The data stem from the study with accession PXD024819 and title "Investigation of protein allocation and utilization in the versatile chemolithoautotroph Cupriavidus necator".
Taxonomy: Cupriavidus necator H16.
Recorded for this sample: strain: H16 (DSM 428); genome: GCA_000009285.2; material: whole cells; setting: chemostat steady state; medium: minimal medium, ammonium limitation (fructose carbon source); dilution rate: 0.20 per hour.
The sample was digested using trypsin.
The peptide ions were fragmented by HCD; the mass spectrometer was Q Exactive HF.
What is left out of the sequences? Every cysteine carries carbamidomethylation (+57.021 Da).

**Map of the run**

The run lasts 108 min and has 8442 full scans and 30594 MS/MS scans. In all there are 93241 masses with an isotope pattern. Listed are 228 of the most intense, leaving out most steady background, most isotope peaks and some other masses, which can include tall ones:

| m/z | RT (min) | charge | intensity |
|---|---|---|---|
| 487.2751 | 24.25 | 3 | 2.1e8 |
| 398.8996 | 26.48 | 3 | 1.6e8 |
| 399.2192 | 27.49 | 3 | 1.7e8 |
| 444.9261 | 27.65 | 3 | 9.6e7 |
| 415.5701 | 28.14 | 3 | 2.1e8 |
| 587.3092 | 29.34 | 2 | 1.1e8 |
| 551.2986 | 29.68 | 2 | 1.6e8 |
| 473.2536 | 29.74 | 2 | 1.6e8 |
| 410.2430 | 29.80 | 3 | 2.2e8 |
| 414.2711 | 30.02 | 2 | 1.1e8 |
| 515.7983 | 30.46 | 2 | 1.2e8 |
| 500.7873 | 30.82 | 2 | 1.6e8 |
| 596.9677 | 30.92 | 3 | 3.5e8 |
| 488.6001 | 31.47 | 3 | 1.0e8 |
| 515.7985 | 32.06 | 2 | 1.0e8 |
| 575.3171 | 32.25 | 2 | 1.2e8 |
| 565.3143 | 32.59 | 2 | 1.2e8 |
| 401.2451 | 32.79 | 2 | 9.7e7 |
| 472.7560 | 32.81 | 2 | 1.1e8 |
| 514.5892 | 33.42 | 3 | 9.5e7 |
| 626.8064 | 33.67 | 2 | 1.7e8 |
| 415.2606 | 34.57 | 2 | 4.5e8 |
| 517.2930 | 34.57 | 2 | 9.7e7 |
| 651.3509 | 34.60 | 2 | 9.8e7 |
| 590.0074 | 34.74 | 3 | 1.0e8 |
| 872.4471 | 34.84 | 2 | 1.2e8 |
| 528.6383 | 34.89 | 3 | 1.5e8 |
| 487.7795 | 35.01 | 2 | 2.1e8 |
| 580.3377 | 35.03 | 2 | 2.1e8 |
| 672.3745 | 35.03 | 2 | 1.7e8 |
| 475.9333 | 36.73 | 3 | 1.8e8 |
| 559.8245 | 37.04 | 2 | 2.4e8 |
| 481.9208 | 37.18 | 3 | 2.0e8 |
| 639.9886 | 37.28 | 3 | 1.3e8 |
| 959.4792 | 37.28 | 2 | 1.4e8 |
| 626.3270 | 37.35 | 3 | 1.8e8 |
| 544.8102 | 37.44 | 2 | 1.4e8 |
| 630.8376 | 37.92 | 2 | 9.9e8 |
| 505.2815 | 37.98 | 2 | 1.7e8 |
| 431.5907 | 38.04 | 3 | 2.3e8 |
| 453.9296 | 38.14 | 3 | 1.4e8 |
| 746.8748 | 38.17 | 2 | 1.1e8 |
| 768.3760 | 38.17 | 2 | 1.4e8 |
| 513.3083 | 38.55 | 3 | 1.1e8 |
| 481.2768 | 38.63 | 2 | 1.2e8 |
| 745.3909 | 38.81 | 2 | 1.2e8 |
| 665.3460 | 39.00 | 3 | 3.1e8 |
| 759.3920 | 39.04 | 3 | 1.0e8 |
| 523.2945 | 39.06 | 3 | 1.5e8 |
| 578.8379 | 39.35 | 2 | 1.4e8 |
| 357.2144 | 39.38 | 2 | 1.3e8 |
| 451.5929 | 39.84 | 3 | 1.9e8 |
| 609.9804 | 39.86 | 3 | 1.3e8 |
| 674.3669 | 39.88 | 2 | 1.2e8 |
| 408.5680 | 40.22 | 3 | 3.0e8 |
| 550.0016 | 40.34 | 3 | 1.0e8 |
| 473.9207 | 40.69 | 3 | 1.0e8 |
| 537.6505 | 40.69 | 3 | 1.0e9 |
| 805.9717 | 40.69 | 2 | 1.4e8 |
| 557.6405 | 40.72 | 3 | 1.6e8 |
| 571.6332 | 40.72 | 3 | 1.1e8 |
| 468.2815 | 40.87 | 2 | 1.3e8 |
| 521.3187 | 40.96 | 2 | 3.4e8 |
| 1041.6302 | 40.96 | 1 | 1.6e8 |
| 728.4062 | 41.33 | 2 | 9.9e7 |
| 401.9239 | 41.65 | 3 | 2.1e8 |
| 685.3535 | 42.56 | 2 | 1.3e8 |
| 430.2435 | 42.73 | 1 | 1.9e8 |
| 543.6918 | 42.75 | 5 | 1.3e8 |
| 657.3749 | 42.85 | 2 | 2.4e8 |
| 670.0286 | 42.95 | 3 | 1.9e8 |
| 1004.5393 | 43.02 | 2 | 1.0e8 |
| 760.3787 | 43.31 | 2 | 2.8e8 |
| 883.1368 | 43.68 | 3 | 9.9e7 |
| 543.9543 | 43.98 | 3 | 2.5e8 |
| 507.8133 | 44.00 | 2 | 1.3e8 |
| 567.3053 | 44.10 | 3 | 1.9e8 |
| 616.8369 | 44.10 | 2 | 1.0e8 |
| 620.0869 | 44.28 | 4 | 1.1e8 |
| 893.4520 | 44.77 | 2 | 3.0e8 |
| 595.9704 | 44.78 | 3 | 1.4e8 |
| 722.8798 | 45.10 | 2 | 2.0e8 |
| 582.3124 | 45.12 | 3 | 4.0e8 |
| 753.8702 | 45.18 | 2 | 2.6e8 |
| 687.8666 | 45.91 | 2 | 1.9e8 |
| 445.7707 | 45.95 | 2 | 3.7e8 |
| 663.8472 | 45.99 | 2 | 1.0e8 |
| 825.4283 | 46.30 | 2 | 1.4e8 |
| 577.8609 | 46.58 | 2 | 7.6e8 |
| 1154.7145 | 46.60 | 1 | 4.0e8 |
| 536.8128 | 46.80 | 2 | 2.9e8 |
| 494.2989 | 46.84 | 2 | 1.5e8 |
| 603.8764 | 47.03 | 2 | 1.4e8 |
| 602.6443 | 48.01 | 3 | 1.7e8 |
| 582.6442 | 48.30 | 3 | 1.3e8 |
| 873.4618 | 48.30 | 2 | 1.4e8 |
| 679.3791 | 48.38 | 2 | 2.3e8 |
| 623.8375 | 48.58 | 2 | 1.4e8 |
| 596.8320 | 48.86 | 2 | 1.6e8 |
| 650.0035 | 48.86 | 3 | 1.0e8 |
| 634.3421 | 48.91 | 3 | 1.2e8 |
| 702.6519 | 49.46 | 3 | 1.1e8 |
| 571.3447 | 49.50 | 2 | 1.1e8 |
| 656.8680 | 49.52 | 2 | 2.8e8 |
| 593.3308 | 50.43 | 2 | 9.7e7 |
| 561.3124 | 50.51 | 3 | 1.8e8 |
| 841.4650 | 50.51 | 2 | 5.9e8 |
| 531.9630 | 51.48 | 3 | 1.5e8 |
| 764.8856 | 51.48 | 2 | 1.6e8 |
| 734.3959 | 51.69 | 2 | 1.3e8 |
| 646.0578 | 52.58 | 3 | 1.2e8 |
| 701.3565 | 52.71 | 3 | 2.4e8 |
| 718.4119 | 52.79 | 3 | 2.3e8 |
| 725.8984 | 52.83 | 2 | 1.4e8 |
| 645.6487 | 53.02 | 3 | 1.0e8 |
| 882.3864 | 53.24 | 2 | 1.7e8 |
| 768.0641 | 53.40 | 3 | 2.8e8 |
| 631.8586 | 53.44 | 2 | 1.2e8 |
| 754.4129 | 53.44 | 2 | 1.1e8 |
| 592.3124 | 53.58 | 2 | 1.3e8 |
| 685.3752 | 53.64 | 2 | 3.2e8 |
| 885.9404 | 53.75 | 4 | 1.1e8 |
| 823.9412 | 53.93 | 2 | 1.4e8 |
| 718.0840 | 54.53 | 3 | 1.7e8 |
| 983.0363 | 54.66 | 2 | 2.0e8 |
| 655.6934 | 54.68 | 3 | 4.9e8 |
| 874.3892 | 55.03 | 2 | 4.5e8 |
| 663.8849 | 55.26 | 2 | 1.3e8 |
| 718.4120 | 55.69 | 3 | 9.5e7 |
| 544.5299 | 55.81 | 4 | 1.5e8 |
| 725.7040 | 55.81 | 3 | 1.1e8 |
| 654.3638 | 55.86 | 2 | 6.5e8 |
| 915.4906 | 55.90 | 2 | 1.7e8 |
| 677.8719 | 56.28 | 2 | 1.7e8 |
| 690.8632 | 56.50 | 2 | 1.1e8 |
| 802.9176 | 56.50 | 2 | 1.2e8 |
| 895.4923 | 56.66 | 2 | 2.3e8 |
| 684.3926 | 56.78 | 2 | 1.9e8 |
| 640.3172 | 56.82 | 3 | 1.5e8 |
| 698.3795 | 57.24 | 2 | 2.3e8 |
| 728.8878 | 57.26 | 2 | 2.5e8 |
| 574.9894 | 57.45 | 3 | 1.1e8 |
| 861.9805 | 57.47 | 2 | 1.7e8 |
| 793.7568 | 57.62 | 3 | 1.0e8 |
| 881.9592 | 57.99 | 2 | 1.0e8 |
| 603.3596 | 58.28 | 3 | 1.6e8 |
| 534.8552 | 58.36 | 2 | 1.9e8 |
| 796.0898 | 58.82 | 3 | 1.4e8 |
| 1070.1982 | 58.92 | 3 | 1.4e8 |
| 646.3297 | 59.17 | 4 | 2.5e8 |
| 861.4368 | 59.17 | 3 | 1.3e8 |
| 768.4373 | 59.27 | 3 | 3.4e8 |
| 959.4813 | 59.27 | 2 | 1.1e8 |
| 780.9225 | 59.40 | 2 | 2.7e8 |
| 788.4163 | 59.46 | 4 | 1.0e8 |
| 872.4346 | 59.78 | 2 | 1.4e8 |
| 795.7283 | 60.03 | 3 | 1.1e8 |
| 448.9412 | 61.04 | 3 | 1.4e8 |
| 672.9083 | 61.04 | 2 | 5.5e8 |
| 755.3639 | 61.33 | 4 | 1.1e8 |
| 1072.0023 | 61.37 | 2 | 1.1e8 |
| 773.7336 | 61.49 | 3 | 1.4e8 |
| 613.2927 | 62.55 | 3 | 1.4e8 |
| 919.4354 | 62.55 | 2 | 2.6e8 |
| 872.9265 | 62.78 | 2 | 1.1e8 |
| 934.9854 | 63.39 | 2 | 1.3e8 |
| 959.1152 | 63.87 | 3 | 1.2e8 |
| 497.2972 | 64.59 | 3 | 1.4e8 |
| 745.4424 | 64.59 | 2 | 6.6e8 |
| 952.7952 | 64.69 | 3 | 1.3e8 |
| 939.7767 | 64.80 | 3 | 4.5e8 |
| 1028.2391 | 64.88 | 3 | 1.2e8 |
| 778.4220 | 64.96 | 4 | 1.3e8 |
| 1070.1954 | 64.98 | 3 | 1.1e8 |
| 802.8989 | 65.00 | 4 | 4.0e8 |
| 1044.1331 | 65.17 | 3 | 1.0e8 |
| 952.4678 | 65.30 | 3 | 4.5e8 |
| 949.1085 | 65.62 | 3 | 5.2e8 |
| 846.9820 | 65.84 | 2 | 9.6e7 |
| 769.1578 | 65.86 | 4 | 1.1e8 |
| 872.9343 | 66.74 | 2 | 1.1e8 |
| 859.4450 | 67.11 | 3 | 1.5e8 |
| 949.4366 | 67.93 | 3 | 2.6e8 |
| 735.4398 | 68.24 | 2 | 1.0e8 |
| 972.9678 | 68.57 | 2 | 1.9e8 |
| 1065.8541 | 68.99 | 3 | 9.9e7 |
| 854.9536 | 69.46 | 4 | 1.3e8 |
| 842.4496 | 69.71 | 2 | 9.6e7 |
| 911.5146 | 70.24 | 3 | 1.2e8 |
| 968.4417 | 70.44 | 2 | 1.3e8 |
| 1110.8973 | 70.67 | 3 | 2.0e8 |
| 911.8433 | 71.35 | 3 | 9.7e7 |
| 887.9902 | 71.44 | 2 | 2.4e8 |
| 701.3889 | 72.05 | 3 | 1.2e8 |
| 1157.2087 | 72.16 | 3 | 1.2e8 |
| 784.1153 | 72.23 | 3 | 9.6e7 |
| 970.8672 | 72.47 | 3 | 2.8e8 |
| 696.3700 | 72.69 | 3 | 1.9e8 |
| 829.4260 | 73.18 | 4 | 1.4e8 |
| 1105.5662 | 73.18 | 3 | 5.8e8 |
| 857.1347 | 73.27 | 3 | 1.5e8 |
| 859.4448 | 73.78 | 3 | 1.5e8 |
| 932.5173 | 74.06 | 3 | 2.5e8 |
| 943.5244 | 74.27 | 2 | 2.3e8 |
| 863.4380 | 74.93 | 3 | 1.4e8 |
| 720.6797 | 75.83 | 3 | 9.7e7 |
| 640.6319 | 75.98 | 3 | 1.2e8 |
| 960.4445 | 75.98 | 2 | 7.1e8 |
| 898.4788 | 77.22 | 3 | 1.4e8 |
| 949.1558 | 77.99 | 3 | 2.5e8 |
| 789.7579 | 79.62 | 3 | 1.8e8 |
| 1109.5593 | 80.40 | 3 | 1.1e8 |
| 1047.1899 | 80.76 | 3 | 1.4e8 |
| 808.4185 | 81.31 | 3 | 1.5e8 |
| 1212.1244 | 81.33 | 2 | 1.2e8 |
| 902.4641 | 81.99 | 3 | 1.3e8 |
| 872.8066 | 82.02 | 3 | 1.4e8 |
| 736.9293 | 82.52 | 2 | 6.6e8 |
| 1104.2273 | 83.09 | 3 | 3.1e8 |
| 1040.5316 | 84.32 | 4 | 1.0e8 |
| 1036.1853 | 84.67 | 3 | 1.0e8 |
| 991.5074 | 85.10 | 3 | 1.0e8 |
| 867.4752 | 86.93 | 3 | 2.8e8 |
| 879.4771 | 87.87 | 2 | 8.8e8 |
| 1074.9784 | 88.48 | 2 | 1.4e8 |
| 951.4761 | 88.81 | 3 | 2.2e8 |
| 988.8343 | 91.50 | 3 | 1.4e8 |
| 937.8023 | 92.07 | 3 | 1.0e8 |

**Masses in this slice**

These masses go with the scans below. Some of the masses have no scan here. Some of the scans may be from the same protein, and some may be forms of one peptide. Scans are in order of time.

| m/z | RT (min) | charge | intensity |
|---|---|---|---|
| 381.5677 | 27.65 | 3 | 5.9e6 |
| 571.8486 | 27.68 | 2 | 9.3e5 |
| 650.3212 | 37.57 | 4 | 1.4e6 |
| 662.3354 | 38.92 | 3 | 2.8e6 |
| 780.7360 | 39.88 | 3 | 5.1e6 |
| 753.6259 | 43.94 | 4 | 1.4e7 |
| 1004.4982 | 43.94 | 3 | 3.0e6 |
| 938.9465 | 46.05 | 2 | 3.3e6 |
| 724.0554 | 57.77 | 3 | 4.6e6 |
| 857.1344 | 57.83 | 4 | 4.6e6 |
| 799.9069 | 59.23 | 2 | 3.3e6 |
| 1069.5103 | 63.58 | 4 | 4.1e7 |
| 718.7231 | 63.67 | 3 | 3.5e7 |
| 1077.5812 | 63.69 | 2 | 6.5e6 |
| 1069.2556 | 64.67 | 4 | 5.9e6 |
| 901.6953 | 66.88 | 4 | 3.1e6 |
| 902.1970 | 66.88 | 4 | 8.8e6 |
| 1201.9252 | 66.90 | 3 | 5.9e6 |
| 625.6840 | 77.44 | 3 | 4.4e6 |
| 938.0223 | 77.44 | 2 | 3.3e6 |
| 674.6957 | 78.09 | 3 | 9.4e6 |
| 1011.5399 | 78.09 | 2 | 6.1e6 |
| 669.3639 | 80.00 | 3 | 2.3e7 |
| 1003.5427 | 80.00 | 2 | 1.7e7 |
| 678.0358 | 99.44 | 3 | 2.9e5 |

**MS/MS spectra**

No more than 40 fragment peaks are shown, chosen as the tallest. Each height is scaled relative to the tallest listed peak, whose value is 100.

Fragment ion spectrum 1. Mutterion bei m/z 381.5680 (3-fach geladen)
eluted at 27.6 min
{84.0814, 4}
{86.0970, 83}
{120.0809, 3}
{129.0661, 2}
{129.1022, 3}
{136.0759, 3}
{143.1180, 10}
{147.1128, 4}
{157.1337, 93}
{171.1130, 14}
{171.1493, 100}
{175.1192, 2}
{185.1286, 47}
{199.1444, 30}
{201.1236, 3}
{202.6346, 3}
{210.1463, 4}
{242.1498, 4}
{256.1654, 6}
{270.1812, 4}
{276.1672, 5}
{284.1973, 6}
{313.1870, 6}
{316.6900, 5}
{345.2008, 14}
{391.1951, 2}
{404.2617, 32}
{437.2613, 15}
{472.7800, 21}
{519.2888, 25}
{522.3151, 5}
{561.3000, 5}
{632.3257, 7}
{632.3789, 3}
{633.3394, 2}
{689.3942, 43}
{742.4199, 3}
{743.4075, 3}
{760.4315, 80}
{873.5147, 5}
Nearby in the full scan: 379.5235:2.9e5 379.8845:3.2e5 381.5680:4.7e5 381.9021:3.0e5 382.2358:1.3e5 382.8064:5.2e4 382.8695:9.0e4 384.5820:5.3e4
Proposed sequence: VVAIAGIDTRK (0.99)
From: Carbamoyl phosphate synthase small chain (carA, Q0K8X8)
Annotated peaks: {"84.0814": "immonium K-NH3", "86.0970": "immonium L/I", "129.0661": "int(AG)", "129.1022": "y(1)-H2O", "143.1180": "int(VA-CO)", "147.1128": "y(1)", "157.1337": "int(AI-CO)", "171.1130": "int(VA)", "171.1493": "a(2)", "185.1286": "int(AI)", "199.1444": "b(2)", "202.6346": "y(3)²⁺", "242.1498": "int(IAG)", "256.1654": "int(AIA)", "270.1812": "b(3)", "284.1973": "int(VAI)", "313.1870": "int(AIAG)", "316.6900": "y(5)²⁺", "345.2008": "y(6)²⁺", "404.2617": "y(3)", "437.2613": "y(8)²⁺", "472.7800": "y(9)²⁺", "519.2888": "y(4)", "522.3151": "y(10)²⁺", "632.3789": "y(5)", "689.3942": "y(6)", "742.4199": "y(7)-H2O", "743.4075": "y(7)-NH3", "760.4315": "y(7)", "873.5147": "y(8)"}

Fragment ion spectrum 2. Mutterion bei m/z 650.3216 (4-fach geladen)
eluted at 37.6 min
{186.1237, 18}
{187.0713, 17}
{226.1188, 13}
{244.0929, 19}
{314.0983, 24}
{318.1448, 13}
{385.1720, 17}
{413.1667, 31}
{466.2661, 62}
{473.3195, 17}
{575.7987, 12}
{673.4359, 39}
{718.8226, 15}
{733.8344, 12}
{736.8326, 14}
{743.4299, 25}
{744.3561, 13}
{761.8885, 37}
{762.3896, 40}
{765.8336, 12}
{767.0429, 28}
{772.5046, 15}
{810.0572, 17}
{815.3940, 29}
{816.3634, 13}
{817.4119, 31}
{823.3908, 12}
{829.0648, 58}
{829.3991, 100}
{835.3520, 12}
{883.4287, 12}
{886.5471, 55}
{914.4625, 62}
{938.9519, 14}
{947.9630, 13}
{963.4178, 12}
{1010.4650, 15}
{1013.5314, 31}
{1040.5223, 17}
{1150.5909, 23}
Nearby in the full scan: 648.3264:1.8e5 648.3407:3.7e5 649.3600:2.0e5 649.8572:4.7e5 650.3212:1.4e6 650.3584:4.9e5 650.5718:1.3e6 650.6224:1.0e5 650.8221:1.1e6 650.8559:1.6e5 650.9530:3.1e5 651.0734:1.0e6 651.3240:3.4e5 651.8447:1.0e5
Proposed sequence: LGEGYGKQDQPQFHVVAYDYGVK (0.99)
From: Carbamoyl phosphate synthase small chain (carA, Q0K8X8)
Annotated peaks: {"186.1237": "int(GK)", "187.0713": "int(GE)", "226.1188": "int(QP)", "244.0929": "int(QD)", "466.2661": "y(4)", "575.7987": "y(10)²⁺", "744.3561": "y(6)", "761.8885": "y(13)²⁺", "762.3896": "y(13)²⁺ M+1", "767.0429": "y(20)³⁺", "810.0572": "y(21)³⁺", "815.3940": "y(7)", "817.4119": "y(14)-NH3²⁺", "829.0648": "y(22)³⁺", "829.3991": "y(22)³⁺ M+1", "883.4287": "y(15)²⁺", "914.4625": "y(8)", "938.9519": "y(16)-NH3²⁺", "1013.5314": "y(9)", "1150.5909": "y(10)"}

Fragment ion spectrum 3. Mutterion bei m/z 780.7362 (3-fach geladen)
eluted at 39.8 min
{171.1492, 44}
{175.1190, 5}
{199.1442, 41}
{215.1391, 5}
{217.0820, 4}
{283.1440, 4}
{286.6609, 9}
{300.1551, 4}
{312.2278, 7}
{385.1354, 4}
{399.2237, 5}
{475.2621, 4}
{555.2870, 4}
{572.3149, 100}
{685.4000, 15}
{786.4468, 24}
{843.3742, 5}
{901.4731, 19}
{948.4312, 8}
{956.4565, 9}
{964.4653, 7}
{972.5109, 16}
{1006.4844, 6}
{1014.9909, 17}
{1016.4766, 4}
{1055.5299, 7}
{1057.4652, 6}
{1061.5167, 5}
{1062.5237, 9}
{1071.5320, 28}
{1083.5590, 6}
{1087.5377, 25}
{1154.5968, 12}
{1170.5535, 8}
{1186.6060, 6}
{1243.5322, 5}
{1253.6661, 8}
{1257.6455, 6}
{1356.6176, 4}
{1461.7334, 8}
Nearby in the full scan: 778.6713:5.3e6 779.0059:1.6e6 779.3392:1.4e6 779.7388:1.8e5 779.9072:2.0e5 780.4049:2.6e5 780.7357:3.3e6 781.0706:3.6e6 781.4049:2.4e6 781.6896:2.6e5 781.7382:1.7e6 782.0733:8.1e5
Proposed sequence: VVITSQNHGFAVDADTLPSNVR (0.99)
From: Carbamoyl phosphate synthase small chain (carA, Q0K8X8)
Annotated peaks: {"171.1492": "a(2)", "175.1190": "y(1)", "199.1442": "b(2)", "215.1391": "int(IT)", "217.0820": "int(DT)", "286.6609": "y(5)²⁺", "312.2278": "b(3)", "399.2237": "int(TLPS)", "475.2621": "y(4)", "555.2870": "y(5)-NH3", "572.3149": "y(5)", "685.4000": "y(6)", "786.4468": "y(7)", "901.4731": "y(8)", "964.4653": "y(18)²⁺", "972.5109": "y(9)", "1006.4844": "y(19)-NH3²⁺", "1014.9909": "y(19)²⁺", "1062.5237": "y(20)-H2O²⁺", "1071.5320": "y(20)²⁺", "1083.5590": "b(10)", "1087.5377": "y(10)", "1154.5968": "b(11)", "1186.6060": "y(11)", "1253.6661": "b(12)", "1257.6455": "y(12)", "1461.7334": "y(14)"}

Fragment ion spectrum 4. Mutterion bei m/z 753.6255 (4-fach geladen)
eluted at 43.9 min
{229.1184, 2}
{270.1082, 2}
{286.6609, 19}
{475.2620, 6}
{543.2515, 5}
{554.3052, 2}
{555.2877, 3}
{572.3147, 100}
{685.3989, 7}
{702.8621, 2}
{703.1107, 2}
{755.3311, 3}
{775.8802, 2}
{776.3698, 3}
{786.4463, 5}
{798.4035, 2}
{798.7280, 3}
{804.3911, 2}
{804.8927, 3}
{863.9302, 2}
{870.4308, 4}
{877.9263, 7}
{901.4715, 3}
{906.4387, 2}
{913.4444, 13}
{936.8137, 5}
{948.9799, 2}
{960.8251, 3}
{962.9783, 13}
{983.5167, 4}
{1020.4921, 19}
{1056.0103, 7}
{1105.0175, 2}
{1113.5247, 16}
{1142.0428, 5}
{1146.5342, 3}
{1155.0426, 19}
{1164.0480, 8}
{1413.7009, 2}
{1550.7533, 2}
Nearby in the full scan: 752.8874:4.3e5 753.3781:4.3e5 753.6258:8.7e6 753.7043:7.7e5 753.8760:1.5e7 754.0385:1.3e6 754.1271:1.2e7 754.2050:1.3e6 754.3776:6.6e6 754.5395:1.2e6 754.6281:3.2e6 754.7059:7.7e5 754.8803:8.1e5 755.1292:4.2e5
Compared with scan 3, the neutral mass is about 671.29 Da heavier. Recurring here: scan 3's y(4), y(5), y(5)²⁺, y(6), y(7) and y(8). Moved by the same mass: that scan's b(2) to 870.4308 (b(8) here), b(3) to 983.5167 (b(9) here).
Proposed sequence: DLDDGRVVITSQNHGFAVDADTLPSNVR (0.99)
From: Carbamoyl phosphate synthase small chain (carA, Q0K8X8)
Annotated peaks: {"229.1184": "b(2)", "286.6609": "y(5)²⁺", "475.2620": "y(4)", "554.3052": "y(5)-H2O", "555.2877": "y(5)-NH3", "572.3147": "y(5)", "685.3989": "y(6)", "702.8621": "y(13)²⁺", "775.8802": "b(14)²⁺", "776.3698": "b(22)³⁺", "786.4463": "y(7)", "804.3911": "b(15)²⁺", "804.8927": "b(15)²⁺ M+1", "870.4308": "b(8)", "877.9263": "b(16)²⁺", "901.4715": "y(8)", "913.4444": "b(17)²⁺", "962.9783": "b(18)²⁺", "983.5167": "b(9)", "1020.4921": "b(19)²⁺", "1056.0103": "b(20)²⁺", "1105.0175": "b(21)-NH3²⁺", "1113.5247": "b(21)²⁺", "1155.0426": "b(22)-H2O²⁺", "1164.0480": "b(22)²⁺", "1413.7009": "b(13)", "1550.7533": "b(14)"}

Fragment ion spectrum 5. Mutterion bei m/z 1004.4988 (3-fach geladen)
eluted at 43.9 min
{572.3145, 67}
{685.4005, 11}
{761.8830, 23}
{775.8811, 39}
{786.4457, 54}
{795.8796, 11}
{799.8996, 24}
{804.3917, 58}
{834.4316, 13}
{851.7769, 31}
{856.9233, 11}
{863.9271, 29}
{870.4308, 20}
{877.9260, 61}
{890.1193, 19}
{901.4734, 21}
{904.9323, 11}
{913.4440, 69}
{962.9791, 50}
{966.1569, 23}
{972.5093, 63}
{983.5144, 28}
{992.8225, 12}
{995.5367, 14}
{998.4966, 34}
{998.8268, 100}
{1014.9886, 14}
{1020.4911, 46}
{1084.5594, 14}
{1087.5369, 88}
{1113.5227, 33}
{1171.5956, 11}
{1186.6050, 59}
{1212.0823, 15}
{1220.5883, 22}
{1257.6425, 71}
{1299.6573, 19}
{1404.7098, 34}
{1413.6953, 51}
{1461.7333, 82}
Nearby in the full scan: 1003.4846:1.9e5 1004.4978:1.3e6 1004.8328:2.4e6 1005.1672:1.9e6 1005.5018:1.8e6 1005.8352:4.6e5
The same neutral mass as scan 4, in a different charge state and at about the same time. Recurring here: that scan's b(17)²⁺, b(18)²⁺, b(19)²⁺, b(21)²⁺, y(5), y(6), y(7) and y(8).
Proposed sequence: DLDDGRVVITSQNHGFAVDADTLPSNVR (0.99)
From: Carbamoyl phosphate synthase small chain (carA, Q0K8X8)
Annotated peaks: {"572.3145": "y(5)", "685.4005": "y(6)", "775.8811": "b(14)²⁺", "786.4457": "y(7)", "795.8796": "b(15)-NH3²⁺", "799.8996": "y(15)²⁺", "804.3917": "b(15)²⁺", "856.9233": "y(16)²⁺", "870.4308": "b(8)", "877.9260": "b(16)²⁺", "890.1193": "y(25)³⁺", "901.4734": "y(8)", "904.9323": "b(17)-NH3²⁺", "913.4440": "b(17)²⁺", "962.9791": "b(18)²⁺", "966.1569": "y(27)³⁺", "972.5093": "y(9)", "983.5144": "b(9)", "998.4966": "parent-H2O³⁺", "998.8268": "parent-NH3³⁺", "1014.9886": "y(19)²⁺", "1020.4911": "b(19)²⁺", "1084.5594": "b(10)", "1087.5369": "y(10)", "1113.5227": "b(21)²⁺", "1171.5956": "b(11)", "1186.6050": "y(11)", "1212.0823": "b(23)-NH3²⁺", "1220.5883": "b(23)²⁺", "1257.6425": "y(12)", "1299.6573": "b(12)", "1404.7098": "y(13)", "1413.6953": "b(13)", "1461.7333": "y(14)"}

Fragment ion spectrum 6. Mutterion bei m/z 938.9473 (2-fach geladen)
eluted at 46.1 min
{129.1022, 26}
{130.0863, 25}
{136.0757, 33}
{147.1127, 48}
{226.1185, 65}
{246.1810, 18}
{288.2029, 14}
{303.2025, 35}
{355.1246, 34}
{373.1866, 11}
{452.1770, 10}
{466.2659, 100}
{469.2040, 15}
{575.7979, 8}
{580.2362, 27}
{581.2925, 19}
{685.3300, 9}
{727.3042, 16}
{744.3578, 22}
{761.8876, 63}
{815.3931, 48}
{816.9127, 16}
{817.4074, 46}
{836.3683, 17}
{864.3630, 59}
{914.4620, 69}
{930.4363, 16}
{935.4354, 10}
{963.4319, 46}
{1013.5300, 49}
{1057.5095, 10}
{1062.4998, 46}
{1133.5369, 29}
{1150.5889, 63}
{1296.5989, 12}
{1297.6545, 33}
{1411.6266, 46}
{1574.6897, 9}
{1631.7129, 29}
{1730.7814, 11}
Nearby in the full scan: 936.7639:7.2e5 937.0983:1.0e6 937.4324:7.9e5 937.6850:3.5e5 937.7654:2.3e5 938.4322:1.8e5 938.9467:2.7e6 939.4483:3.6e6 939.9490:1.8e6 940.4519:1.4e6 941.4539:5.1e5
Against scan 2, the neutral mass is about 721.38 Da lighter. The peaks in common include scan 2's y(4), y(6), y(7), y(8), y(9), y(10), y(10)²⁺ and y(13)²⁺.
Proposed sequence: [Gln->pyro-Glu]-QDQPQFHVVAYDYGVK (0.99)
From: Carbamoyl phosphate synthase small chain (carA, Q0K8X8)
Annotated peaks: {"129.1022": "y(1)-H2O", "130.0863": "y(1)-NH3", "136.0757": "immonium Y", "147.1127": "y(1)", "226.1185": "int(QP)", "246.1810": "y(2)", "303.2025": "y(3)", "355.1246": "b(3)", "373.1866": "int(PQF)", "452.1770": "b(4)", "466.2659": "y(4)", "469.2040": "int(DQPQ)", "575.7979": "y(10)²⁺", "580.2362": "b(5)", "581.2925": "y(5)", "727.3042": "b(6)", "744.3578": "y(6)", "761.8876": "y(13)²⁺", "815.3931": "y(7)", "816.9127": "y(14)-H2O²⁺", "817.4074": "y(14)-NH3²⁺", "836.3683": "a(7)", "864.3630": "b(7)", "914.4620": "y(8)", "930.4363": "parent-NH3²⁺", "935.4354": "a(8)", "963.4319": "b(8)", "1013.5300": "y(9)", "1062.4998": "b(9)", "1133.5369": "b(10)", "1150.5889": "y(10)", "1296.5989": "b(11)", "1297.6545": "y(11)", "1411.6266": "b(12)", "1574.6897": "b(13)", "1631.7129": "b(14)", "1730.7814": "b(15)"}

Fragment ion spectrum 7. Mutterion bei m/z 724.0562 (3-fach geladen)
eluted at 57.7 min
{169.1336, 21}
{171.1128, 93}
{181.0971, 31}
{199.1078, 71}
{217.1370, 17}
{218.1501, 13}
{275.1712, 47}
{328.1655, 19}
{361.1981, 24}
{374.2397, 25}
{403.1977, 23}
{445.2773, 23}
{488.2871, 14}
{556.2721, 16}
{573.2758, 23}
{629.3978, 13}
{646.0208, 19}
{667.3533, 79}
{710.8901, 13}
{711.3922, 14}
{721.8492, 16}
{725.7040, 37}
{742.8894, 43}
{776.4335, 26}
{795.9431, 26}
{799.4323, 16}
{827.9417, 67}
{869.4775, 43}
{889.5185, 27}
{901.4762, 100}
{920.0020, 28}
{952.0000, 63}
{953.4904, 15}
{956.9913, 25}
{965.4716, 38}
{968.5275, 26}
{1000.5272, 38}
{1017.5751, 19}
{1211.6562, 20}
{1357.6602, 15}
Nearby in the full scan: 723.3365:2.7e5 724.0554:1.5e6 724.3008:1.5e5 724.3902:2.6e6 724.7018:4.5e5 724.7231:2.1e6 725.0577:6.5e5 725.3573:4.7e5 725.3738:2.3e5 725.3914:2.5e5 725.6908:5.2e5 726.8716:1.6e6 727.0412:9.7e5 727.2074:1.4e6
Proposed sequence: GIPTFGICLGHQIM[Oxidation]ALAVGAK (0.99)
From: Carbamoyl phosphate synthase small chain (carA, Q0K8X8)
Annotated peaks: {"171.1128": "b(2)", "181.0971": "int(PT-H2O)", "199.1078": "int(PT)", "218.1501": "y(2)", "275.1712": "y(3)", "374.2397": "y(4)", "403.1977": "int(PTFG)", "445.2773": "y(5)", "629.3978": "y(7)", "667.3533": "y(19)³⁺", "710.8901": "y(14)-CH4SO²⁺", "711.3922": "y(14)-CH4SO²⁺ M+1", "742.8894": "y(14)²⁺", "776.4335": "y(8)", "795.9431": "y(16)-CH4SO²⁺", "799.4323": "y(15)²⁺", "827.9417": "y(16)²⁺", "869.4775": "y(17)-CH4SO²⁺", "889.5185": "y(9)", "901.4762": "y(17)²⁺", "920.0020": "y(18)-CH4SO²⁺", "952.0000": "y(18)²⁺", "968.5275": "y(19)-CH4SO²⁺", "1000.5272": "y(19)²⁺", "1017.5751": "y(10)", "1211.6562": "y(12)"}

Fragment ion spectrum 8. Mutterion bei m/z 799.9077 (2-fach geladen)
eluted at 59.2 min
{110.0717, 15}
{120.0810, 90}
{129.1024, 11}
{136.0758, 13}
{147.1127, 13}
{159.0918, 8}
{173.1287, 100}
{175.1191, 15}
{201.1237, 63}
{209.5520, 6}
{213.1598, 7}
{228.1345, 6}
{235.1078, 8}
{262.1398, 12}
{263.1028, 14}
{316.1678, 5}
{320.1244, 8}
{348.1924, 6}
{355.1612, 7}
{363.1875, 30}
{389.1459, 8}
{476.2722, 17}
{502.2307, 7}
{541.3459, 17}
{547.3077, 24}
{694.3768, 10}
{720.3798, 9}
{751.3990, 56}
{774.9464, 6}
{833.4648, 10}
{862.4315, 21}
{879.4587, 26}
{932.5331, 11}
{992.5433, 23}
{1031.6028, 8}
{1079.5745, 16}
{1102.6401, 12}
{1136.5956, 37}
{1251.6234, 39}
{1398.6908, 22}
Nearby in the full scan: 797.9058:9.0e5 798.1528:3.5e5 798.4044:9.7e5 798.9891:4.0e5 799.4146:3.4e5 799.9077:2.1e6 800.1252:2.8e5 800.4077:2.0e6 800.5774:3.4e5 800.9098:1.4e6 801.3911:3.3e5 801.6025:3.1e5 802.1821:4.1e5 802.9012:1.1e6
Proposed sequence: SLFDGSLQGFALTDK (0.99)
From: Carbamoyl phosphate synthase small chain (carA, Q0K8X8)
Annotated peaks: {"120.0810": "immonium F", "129.1024": "y(1)-H2O", "147.1127": "y(1)", "173.1287": "a(2)", "201.1237": "b(2)", "235.1078": "int(FD-CO)", "262.1398": "y(2)", "263.1028": "int(FD)", "320.1244": "int(FDG)", "348.1924": "b(3)", "363.1875": "y(3)", "476.2722": "y(4)", "502.2307": "b(5)-H2O", "547.3077": "y(5)", "694.3768": "y(6)", "751.3990": "y(7)", "862.4315": "y(8)-NH3", "879.4587": "y(8)", "992.5433": "y(9)", "1079.5745": "y(10)", "1136.5956": "y(11)", "1251.6234": "y(12)", "1398.6908": "y(13)"}

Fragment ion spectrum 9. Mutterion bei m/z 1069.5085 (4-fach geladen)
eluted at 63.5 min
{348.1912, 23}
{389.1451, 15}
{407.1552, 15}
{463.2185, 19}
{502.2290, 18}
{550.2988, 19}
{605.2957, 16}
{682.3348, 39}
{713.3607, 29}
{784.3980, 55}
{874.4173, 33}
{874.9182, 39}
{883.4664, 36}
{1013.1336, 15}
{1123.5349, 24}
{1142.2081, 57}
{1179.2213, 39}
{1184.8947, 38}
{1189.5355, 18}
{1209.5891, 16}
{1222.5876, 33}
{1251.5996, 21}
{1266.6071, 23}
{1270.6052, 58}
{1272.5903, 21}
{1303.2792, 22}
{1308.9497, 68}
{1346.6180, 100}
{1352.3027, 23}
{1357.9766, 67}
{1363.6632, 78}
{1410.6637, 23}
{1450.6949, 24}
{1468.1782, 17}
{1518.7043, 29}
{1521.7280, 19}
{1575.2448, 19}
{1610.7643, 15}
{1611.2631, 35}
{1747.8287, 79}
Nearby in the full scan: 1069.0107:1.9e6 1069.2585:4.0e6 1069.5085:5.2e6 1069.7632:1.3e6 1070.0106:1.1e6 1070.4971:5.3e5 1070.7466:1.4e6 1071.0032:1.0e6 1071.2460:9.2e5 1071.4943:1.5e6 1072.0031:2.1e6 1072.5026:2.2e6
Proposed sequence: SLFDGSLQGFALTDKPAFCFQGHPEASPGPNDVAYLFDR picked at isotope +3 (0.95)
From: Carbamoyl phosphate synthase small chain (carA, Q0K8X8)
Annotated peaks: {"348.1912": "b(3)", "407.1552": "int(FDGS)", "463.2185": "b(4)", "502.2290": "b(5)-H2O", "550.2988": "y(4)", "605.2957": "y(10)²⁺", "682.3348": "y(12)²⁺", "713.3607": "y(5)", "784.3980": "y(6)", "874.4173": "y(16)²⁺", "874.9182": "y(16)²⁺ M+1", "883.4664": "y(7)", "1123.5349": "b(11)", "1142.2081": "y(31)³⁺", "1184.8947": "y(32)³⁺", "1209.5891": "y(10)", "1222.5876": "y(33)³⁺", "1251.5996": "y(34)³⁺", "1266.6071": "y(11)", "1270.6052": "y(35)³⁺", "1308.9497": "y(36)³⁺", "1346.6180": "y(24)²⁺", "1357.9766": "y(37)³⁺", "1363.6632": "y(12)", "1410.6637": "y(25)²⁺", "1450.6949": "y(13)", "1468.1782": "y(26)²⁺", "1518.7043": "y(27)²⁺", "1521.7280": "y(14)", "1575.2448": "y(28)²⁺", "1610.7643": "y(29)²⁺", "1611.2631": "y(29)²⁺ M+1", "1747.8287": "y(16)"}

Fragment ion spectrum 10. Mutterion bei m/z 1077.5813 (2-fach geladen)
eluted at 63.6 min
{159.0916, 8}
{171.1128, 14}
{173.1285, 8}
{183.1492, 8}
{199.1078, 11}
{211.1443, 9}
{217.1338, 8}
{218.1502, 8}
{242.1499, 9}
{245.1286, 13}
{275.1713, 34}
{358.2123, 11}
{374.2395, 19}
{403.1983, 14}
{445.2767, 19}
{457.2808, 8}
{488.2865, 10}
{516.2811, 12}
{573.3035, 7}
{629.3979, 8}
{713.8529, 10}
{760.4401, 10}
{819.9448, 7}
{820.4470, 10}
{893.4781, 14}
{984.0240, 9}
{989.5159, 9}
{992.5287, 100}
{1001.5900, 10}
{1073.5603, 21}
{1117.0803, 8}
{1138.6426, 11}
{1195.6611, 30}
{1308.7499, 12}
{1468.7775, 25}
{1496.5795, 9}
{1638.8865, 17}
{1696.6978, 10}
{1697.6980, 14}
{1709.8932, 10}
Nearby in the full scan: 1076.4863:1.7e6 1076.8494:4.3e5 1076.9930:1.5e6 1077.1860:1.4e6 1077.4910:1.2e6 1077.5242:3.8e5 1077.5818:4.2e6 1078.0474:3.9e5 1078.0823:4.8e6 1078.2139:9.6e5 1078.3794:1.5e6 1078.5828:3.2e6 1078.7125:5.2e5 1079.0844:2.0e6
Relative to scan 7, this peptide measures about 16.00 Da lighter. Recurring here: scan 7's b(2), y(2), y(3), y(4), y(5) and y(7). Moved by the same mass, divided by the ion's charge: that scan's y(8) to 760.4401, y(10) to 1001.5900, y(12) to 1195.6611, y(16)²⁺ to 819.9448, y(17)²⁺ to 893.4781.
Proposed sequence: GIPTFGICLGHQIMALAVGAK (0.99)
From: Carbamoyl phosphate synthase small chain (carA, Q0K8X8)
Annotated peaks: {"171.1128": "b(2)", "183.1492": "int(IP-CO)", "199.1078": "int(PT)", "211.1443": "int(IP)", "218.1502": "y(2)", "242.1499": "int(QI)", "275.1713": "y(3)", "374.2395": "y(4)", "403.1983": "int(PTFG)", "445.2767": "y(5)", "488.2865": "a(5)", "516.2811": "b(5)", "573.3035": "b(6)", "629.3979": "y(7)", "760.4401": "y(8)", "819.9448": "y(16)²⁺", "820.4470": "y(16)²⁺ M+1", "893.4781": "y(17)²⁺", "984.0240": "y(19)-NH3²⁺", "992.5287": "y(19)²⁺", "1001.5900": "y(10)", "1138.6426": "y(11)", "1195.6611": "y(12)", "1308.7499": "y(13)", "1468.7775": "y(14)", "1638.8865": "y(16)", "1709.8932": "b(16)"}

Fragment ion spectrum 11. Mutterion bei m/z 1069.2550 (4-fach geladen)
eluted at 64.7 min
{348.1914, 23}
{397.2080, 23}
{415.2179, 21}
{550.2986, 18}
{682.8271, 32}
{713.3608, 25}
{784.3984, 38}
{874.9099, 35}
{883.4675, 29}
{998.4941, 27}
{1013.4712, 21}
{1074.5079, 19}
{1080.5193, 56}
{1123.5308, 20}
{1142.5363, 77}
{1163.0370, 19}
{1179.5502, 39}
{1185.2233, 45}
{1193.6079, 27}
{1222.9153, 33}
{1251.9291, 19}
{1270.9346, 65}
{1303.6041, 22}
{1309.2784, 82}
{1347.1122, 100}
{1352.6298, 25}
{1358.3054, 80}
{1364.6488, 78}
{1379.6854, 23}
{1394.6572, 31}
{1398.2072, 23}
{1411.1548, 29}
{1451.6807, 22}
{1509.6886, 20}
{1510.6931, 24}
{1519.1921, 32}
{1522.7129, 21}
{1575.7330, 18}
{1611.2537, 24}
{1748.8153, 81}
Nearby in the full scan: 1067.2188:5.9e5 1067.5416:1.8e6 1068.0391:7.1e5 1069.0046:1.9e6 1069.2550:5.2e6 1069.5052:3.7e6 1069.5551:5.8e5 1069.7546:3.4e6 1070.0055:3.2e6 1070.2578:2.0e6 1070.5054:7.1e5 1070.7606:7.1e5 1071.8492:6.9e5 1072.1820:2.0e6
Proposed sequence: SLFDGSLQGFALTDKPAFCFQGHPEASPGPN[Deamidated]DVAYLFDR picked at isotope +1 (0.90)
From: Carbamoyl phosphate synthase small chain (carA, Q0K8X8)
Annotated peaks: {"348.1914": "b(3)", "550.2986": "y(4)", "682.8271": "y(12)²⁺", "713.3608": "y(5)", "784.3984": "y(6)", "874.9099": "y(16)²⁺", "883.4675": "y(7)", "998.4941": "y(8)", "1074.5079": "y(29)³⁺", "1142.5363": "y(31)³⁺", "1185.2233": "y(32)³⁺", "1222.9153": "y(33)³⁺", "1251.9291": "y(34)³⁺", "1270.9346": "y(35)³⁺", "1309.2784": "y(36)³⁺", "1347.1122": "y(24)²⁺", "1358.3054": "y(37)³⁺", "1364.6488": "y(12)", "1411.1548": "y(25)²⁺", "1451.6807": "y(13)", "1510.6931": "y(27)-NH3²⁺", "1519.1921": "y(27)²⁺", "1522.7129": "y(14)", "1575.7330": "y(28)²⁺", "1611.2537": "y(29)²⁺", "1748.8153": "y(16)"}

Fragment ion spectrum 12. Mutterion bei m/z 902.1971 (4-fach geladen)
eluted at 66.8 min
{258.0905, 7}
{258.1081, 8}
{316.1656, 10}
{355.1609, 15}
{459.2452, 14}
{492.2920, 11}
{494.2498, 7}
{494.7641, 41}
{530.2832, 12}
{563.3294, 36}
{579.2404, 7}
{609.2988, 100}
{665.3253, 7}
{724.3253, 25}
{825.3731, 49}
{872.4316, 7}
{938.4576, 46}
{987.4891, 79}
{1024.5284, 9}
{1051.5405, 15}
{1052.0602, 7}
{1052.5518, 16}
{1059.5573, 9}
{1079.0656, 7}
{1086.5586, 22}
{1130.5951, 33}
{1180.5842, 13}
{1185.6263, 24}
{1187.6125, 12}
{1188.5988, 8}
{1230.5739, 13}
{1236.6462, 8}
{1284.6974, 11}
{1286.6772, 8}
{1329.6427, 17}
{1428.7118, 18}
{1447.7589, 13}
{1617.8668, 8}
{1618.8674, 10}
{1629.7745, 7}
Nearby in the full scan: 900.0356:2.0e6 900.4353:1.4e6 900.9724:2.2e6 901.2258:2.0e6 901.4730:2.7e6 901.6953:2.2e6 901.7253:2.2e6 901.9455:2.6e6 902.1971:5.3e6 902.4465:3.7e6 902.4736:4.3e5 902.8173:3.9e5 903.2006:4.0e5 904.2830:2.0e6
Proposed sequence: GYSIGASGHTIGEVVFNTAITGYQEILTDPSYSR picked at isotope +2 (0.90)
From: Carbamoyl phosphate synthase small chain (carA, Q0K8X8)
Annotated peaks: {"258.1081": "int(QE)", "609.2988": "y(5)", "665.3253": "b(14)²⁺", "724.3253": "y(6)", "825.3731": "y(7)", "938.4576": "y(8)", "1051.5405": "y(9)", "1052.5518": "y(9) M+1", "1180.5842": "y(10)", "1230.5739": "b(13)", "1329.6427": "b(14)", "1428.7118": "b(15)", "1629.7745": "y(14)"}

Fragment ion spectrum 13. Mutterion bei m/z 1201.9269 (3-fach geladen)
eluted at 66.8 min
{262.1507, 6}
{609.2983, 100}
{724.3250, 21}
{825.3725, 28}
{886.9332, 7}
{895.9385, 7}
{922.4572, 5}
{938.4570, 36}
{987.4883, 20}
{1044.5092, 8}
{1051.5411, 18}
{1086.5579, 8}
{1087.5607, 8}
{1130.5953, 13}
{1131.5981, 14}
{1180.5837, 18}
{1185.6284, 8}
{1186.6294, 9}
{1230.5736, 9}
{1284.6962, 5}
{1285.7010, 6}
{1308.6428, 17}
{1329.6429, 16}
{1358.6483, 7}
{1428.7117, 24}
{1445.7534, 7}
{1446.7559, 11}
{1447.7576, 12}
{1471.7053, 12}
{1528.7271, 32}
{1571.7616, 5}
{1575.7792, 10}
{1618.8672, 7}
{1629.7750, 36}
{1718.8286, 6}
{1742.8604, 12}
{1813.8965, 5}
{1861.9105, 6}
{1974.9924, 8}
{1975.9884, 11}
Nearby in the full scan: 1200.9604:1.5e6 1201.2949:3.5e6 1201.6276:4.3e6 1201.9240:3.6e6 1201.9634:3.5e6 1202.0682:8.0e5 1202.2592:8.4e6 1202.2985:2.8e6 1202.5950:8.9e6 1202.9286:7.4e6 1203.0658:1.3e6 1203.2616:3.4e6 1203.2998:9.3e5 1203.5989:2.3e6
Proposed sequence: GYSIGASGHTIGEVVFNTAITGYQEILTDPSYSR (0.99)
From: Carbamoyl phosphate synthase small chain (carA, Q0K8X8)
Annotated peaks: {"262.1507": "y(2)", "609.2983": "y(5)", "724.3250": "y(6)", "825.3725": "y(7)", "886.9332": "b(18)-H2O²⁺", "895.9385": "b(18)²⁺", "922.4572": "b(19)-H2O²⁺", "938.4570": "y(8)", "1044.5092": "b(11)", "1051.5411": "y(9)", "1180.5837": "y(10)", "1230.5736": "b(13)", "1308.6428": "y(11)", "1329.6429": "b(14)", "1428.7117": "b(15)", "1471.7053": "y(12)", "1528.7271": "y(13)", "1575.7792": "b(16)", "1629.7750": "y(14)", "1742.8604": "y(15)", "1813.8965": "y(16)", "1861.9105": "b(19)", "1974.9924": "b(20)", "1975.9884": "b(20) M+1"}

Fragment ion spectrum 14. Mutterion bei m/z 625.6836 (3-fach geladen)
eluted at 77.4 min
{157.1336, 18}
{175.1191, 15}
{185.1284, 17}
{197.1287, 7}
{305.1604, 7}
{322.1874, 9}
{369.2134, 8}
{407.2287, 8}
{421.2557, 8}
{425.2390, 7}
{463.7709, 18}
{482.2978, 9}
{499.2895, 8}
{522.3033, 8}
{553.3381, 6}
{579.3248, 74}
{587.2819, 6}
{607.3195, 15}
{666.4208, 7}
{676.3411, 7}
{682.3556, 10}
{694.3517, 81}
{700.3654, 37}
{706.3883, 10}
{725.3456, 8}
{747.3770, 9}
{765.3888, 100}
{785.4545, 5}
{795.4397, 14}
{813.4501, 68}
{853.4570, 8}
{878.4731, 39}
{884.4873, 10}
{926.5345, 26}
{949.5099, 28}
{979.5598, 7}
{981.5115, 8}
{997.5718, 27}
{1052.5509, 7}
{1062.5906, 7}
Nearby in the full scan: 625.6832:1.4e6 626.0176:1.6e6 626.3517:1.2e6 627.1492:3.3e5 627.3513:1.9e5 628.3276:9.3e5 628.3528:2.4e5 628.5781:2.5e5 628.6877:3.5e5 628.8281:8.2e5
Proposed sequence: LPSFPSAILALADGTVFR (0.99)
From: Carbamoyl phosphate synthase small chain (carA, Q0K8X8)
Annotated peaks: {"157.1336": "int(AI-CO)", "175.1191": "y(1)", "185.1284": "int(AI)", "305.1604": "y(2)-NH3", "322.1874": "y(2)", "369.2134": "int(PSAI)", "421.2557": "y(3)", "482.2978": "int(PSAIL)", "522.3033": "y(4)", "553.3381": "int(PSAILA)", "579.3248": "y(5)", "587.2819": "int(PSFPSA)", "676.3411": "y(6)-H2O", "682.3556": "b(7)-H2O", "694.3517": "y(6)", "700.3654": "b(7)", "747.3770": "y(7)-H2O", "765.3888": "y(7)", "785.4545": "a(8)", "795.4397": "b(8)-H2O", "813.4501": "b(8)", "878.4731": "y(8)", "926.5345": "b(9)", "949.5099": "y(9)", "979.5598": "b(10)-H2O", "997.5718": "b(10)", "1062.5906": "y(10)"}

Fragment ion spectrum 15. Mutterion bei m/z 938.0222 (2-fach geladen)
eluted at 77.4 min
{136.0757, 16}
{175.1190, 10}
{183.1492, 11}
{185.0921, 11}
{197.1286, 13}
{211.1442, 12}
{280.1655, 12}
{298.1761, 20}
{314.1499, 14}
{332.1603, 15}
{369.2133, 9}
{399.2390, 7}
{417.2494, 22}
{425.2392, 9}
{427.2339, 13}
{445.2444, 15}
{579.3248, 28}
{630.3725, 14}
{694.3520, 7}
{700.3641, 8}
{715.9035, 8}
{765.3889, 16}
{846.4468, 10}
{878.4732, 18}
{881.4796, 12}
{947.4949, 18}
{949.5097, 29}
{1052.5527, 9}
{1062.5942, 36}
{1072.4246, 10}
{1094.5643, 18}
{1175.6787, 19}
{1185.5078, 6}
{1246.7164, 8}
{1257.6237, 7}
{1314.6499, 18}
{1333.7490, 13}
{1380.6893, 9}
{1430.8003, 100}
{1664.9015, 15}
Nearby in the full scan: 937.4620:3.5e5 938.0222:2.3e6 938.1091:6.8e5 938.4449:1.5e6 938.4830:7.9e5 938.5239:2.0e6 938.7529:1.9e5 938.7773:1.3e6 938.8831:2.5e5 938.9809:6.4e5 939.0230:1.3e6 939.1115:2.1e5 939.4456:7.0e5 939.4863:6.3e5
The same neutral mass as scan 14, at another charge and at about the same time. The peaks in common include scan 14's b(7), y(1), y(5), y(6), y(7), y(8), y(9) and y(10).
Proposed sequence: LPSFPSAILALADGTVFR (0.99)
From: Carbamoyl phosphate synthase small chain (carA, Q0K8X8)
Annotated peaks: {"175.1190": "y(1)", "183.1492": "a(2)", "185.0921": "int(PS)", "211.1442": "b(2)", "280.1655": "b(3)-H2O", "298.1761": "b(3)", "314.1499": "int(PSF-H2O)", "332.1603": "int(PSF)", "369.2133": "int(PSAI)", "417.2494": "a(4)", "427.2339": "b(4)-H2O", "445.2444": "b(4)", "579.3248": "y(5)", "694.3520": "y(6)", "700.3641": "b(7)", "715.9035": "y(14)²⁺", "765.3889": "y(7)", "878.4732": "y(8)", "881.4796": "y(17)²⁺", "949.5097": "y(9)", "1062.5942": "y(10)", "1175.6787": "y(11)", "1246.7164": "y(12)", "1333.7490": "y(13)", "1430.8003": "y(14)", "1664.9015": "y(16)"}
Probably mixed in: ELDPDDNCLIVDVGYFTTDWVVAR/3 at m/z 938.11, with y(5) 630.3725, y(7) 846.4468, y(8) 947.4949, b(9) 1072.4246, y(9) 1094.5643, b(10) 1185.5078, y(10) 1257.6237, y(11) 1314.6499

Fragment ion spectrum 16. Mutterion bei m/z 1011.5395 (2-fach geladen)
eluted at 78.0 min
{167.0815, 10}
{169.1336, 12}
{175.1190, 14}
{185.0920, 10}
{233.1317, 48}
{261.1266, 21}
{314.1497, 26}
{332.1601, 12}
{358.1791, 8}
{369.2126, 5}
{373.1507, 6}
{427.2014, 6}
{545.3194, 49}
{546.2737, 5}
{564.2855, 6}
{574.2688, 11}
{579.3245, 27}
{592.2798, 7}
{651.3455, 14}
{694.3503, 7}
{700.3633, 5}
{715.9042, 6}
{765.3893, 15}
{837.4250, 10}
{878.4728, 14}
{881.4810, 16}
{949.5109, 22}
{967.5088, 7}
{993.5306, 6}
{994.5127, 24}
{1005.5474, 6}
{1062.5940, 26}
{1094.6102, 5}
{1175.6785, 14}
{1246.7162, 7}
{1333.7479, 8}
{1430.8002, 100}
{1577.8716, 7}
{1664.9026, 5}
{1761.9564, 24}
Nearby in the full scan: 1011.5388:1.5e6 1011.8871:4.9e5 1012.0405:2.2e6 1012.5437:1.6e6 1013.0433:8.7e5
Compared with scan 15, the neutral mass is about 147.03 Da heavier. Shared peaks include scan 15's y(10), y(11), y(12), y(13), y(14), y(14)²⁺, y(16) and y(17)²⁺. Shifted by that mass: scan 15's b(2) to 358.1791 (b(3) here), b(4) to 592.2798 (b(5) here).
Proposed sequence: M[Oxidation]LPSFPSAILALADGTVFR (0.99)
From: Carbamoyl phosphate synthase small chain (carA, Q0K8X8)
Annotated peaks: {"167.0815": "int(PS-H2O)", "175.1190": "y(1)", "185.0920": "int(PS)", "233.1317": "a(2)", "261.1266": "b(2)", "314.1497": "int(PSF-H2O)", "332.1601": "int(PSF)", "358.1791": "b(3)", "369.2126": "int(PSAI)", "427.2014": "b(4)-H2O", "564.2855": "a(5)", "574.2688": "b(5)-H2O", "579.3245": "y(5)", "592.2798": "b(5)", "694.3503": "y(6)", "715.9042": "y(14)²⁺", "765.3893": "y(7)", "878.4728": "y(8)", "881.4810": "y(17)²⁺", "949.5109": "y(9)", "1062.5940": "y(10)", "1175.6785": "y(11)", "1246.7162": "y(12)", "1333.7479": "y(13)", "1430.8002": "y(14)", "1577.8716": "y(15)", "1664.9026": "y(16)", "1761.9564": "y(17)"}

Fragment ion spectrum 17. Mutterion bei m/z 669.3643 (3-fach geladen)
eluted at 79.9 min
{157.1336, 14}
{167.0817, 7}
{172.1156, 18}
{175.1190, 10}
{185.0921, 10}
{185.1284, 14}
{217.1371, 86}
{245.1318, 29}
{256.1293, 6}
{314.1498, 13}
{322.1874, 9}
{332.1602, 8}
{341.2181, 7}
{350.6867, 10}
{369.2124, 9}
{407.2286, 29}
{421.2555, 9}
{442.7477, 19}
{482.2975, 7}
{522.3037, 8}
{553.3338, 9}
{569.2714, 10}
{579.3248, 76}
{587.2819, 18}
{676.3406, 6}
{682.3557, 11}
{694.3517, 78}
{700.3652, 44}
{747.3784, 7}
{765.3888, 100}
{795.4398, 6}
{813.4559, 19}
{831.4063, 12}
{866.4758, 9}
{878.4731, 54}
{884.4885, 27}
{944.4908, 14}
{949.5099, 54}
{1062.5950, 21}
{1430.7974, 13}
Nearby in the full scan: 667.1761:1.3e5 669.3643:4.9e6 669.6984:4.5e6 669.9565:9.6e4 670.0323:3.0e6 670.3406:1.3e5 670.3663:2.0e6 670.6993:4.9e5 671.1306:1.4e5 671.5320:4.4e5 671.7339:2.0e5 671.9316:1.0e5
Compared with scan 16, this peptide measures about 15.99 Da lighter. The peaks in common include that scan's y(1), y(5), y(6), y(7), y(8), y(9), y(10) and y(14). Moved by the same mass: scan 16's b(2) to 245.1318.
Proposed sequence: MLPSFPSAILALADGTVFR (0.98)
From: Carbamoyl phosphate synthase small chain (carA, Q0K8X8)
Annotated peaks: {"157.1336": "int(AI-CO)", "167.0817": "int(PS-H2O)", "175.1190": "y(1)", "185.0921": "int(PS)", "185.1284": "int(AI)", "217.1371": "a(2)", "245.1318": "b(2)", "256.1293": "int(PSA)", "314.1498": "int(PSF-H2O)", "322.1874": "y(2)", "332.1602": "int(PSF)", "369.2124": "int(PSAI)", "421.2555": "y(3)", "482.2975": "int(PSAIL)", "522.3037": "y(4)", "553.3338": "int(PSAILA)", "579.3248": "y(5)", "587.2819": "int(PSFPSA)", "676.3406": "y(6)-H2O", "694.3517": "y(6)", "747.3784": "y(7)-H2O", "765.3888": "y(7)", "831.4063": "b(8)", "878.4731": "y(8)", "944.4908": "b(9)", "949.5099": "y(9)", "1062.5950": "y(10)", "1430.7974": "y(14)"}

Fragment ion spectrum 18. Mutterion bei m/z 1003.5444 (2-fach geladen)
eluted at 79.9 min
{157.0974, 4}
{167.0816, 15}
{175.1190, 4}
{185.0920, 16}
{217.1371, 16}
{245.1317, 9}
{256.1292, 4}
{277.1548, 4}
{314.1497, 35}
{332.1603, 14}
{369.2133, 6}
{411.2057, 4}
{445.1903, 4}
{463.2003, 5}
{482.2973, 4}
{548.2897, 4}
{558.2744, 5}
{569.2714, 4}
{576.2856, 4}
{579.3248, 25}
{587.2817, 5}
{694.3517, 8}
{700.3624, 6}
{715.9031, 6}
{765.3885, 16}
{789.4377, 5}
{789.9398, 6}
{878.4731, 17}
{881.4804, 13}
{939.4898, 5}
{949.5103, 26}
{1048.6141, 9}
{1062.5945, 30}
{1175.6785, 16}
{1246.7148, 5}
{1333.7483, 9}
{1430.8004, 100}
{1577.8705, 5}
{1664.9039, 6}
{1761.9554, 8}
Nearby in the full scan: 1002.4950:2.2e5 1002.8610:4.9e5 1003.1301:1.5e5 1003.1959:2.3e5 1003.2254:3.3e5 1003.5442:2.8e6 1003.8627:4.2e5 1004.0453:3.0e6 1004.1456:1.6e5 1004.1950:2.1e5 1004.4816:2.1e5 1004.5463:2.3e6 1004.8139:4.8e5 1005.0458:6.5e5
Same neutral mass as scan 17, at another charge and at about the same time. Recurring here: scan 17's y(1), y(5), y(6), y(7), y(8), y(9), y(10) and y(14).
Proposed sequence: MLPSFPSAILALADGTVFR (0.99)
From: Carbamoyl phosphate synthase small chain (carA, Q0K8X8)
Annotated peaks: {"157.0974": "int(PS-CO)", "167.0816": "int(PS-H2O)", "175.1190": "y(1)", "185.0920": "int(PS)", "217.1371": "a(2)", "245.1317": "b(2)", "256.1292": "int(PSA)", "314.1497": "int(PSF-H2O)", "332.1603": "int(PSF)", "369.2133": "int(PSAI)", "411.2057": "b(4)-H2O", "482.2973": "int(PSAIL)", "548.2897": "a(5)", "558.2744": "b(5)-H2O", "576.2856": "b(5)", "579.3248": "y(5)", "587.2817": "int(PSFPSA)", "694.3517": "y(6)", "715.9031": "y(14)²⁺", "765.3885": "y(7)", "789.4377": "y(15)²⁺", "789.9398": "y(15)²⁺ M+1", "878.4731": "y(8)", "881.4804": "y(17)²⁺", "949.5103": "y(9)", "1062.5945": "y(10)", "1175.6785": "y(11)", "1246.7148": "y(12)", "1333.7483": "y(13)", "1430.8004": "y(14)", "1577.8705": "y(15)", "1664.9039": "y(16)", "1761.9554": "y(17)"}

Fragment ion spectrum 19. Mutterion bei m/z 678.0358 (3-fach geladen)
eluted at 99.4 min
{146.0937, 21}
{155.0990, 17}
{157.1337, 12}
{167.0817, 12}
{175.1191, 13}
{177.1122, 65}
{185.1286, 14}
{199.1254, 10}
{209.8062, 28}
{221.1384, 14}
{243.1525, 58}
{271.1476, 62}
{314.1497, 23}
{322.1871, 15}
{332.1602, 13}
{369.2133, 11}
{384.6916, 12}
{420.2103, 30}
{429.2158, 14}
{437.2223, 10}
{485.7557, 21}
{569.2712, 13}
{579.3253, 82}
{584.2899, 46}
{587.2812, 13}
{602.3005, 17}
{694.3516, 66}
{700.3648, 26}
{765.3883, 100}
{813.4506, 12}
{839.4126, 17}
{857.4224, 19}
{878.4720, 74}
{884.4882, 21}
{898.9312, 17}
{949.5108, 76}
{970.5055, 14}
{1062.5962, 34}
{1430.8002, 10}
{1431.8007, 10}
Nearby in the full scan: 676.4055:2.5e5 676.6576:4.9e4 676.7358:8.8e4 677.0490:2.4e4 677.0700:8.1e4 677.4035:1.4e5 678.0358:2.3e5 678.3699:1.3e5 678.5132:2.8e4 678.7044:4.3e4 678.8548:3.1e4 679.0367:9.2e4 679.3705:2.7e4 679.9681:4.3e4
Against scan 18, this peptide measures about 26.01 Da heavier. Recurring here: scan 18's y(1), y(5), y(6), y(7), y(8), y(9), y(10) and y(14). Shifted by that mass: that scan's b(2) to 271.1476, b(5) to 602.3005.
Proposed sequence: [Delta:H(2)C(2)]-MLPSFPSAILALADGTVFR (0.60); alternatively another sequence or form (0.40)
From: Carbamoyl phosphate synthase small chain (carA, Q0K8X8), if the peptide is right
Annotated peaks: {"157.1337": "int(AI-CO)", "175.1191": "y(1)", "185.1286": "int(AI)", "243.1525": "a(2)", "271.1476": "b(2)", "314.1497": "int(PSF-H2O)", "322.1871": "y(2)", "332.1602": "int(PSF)", "369.2133": "int(PSAI)", "429.2158": "int(PSFP)", "437.2223": "b(4)-H2O", "579.3253": "y(5)", "584.2899": "b(5)-H2O", "587.2812": "int(PSFPSA)", "602.3005": "b(5)", "694.3516": "y(6)", "765.3883": "y(7)", "839.4126": "b(8)-H2O", "857.4224": "b(8)", "878.4720": "y(8)", "949.5108": "y(9)", "970.5055": "b(9)", "1062.5962": "y(10)", "1430.8002": "y(14)", "1431.8007": "y(14) M+1"}

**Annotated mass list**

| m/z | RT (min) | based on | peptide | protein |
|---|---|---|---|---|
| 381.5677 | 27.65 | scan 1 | VVAIAGIDTRK | carA |
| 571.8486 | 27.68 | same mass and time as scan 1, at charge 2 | VVAIAGIDTRK | carA |
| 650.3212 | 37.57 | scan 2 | LGEGYGKQDQPQFHVVAYDYGVK | carA |
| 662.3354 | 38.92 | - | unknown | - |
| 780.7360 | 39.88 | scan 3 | VVITSQNHGFAVDADTLPSNVR | carA |
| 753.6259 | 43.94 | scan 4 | DLDDGRVVITSQNHGFAVDADTLPSNVR | carA |
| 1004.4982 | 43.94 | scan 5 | DLDDGRVVITSQNHGFAVDADTLPSNVR | carA |
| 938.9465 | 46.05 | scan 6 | [Gln->pyro-Glu]-QDQPQFHVVAYDYGVK | carA |
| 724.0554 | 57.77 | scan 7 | GIPTFGICLGHQIM[Oxidation]ALAVGAK | carA |
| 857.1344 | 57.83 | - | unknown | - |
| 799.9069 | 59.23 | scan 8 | SLFDGSLQGFALTDK | carA |
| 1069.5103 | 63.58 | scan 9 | SLFDGSLQGFALTDKPAFCFQGHPEASPGPNDVAYLFDR picked at isotope +3 | carA |
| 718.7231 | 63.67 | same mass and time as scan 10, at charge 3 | GIPTFGICLGHQIMALAVGAK | carA |
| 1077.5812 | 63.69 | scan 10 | GIPTFGICLGHQIMALAVGAK | carA |
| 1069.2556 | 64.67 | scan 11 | SLFDGSLQGFALTDKPAFCFQGHPEASPGPN[Deamidated]DVAYLFDR picked at isotope +1 | carA |
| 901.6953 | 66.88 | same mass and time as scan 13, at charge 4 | GYSIGASGHTIGEVVFNTAITGYQEILTDPSYSR | carA |
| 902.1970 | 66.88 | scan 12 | GYSIGASGHTIGEVVFNTAITGYQEILTDPSYSR picked at isotope +2 | carA |
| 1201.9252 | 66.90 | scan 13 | GYSIGASGHTIGEVVFNTAITGYQEILTDPSYSR | carA |
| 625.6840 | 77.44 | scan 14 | LPSFPSAILALADGTVFR | carA |
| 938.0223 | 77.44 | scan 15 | LPSFPSAILALADGTVFR | carA |
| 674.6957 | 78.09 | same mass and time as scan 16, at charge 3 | M[Oxidation]LPSFPSAILALADGTVFR | carA |
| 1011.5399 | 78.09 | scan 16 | M[Oxidation]LPSFPSAILALADGTVFR | carA |
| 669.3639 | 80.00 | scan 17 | MLPSFPSAILALADGTVFR | carA |
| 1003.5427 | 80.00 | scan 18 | MLPSFPSAILALADGTVFR | carA |
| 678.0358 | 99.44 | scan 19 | [Delta:H(2)C(2)]-MLPSFPSAILALADGTVFR (uncertain) | carA, if the peptide is right |

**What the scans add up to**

- Scans 1, 2, 3, 4, 5, 6, 7, 8, 9, 10, 11, 12, 13, 14, 15, 16, 17 and 18: 11 peptides of Carbamoyl phosphate synthase small chain (carA, Q0K8X8). These scans cover residues 1-53, 110-120, 179-201, 261-281, 298-325 and 330-368 of its 378 residues. Scan 19 may belong here too.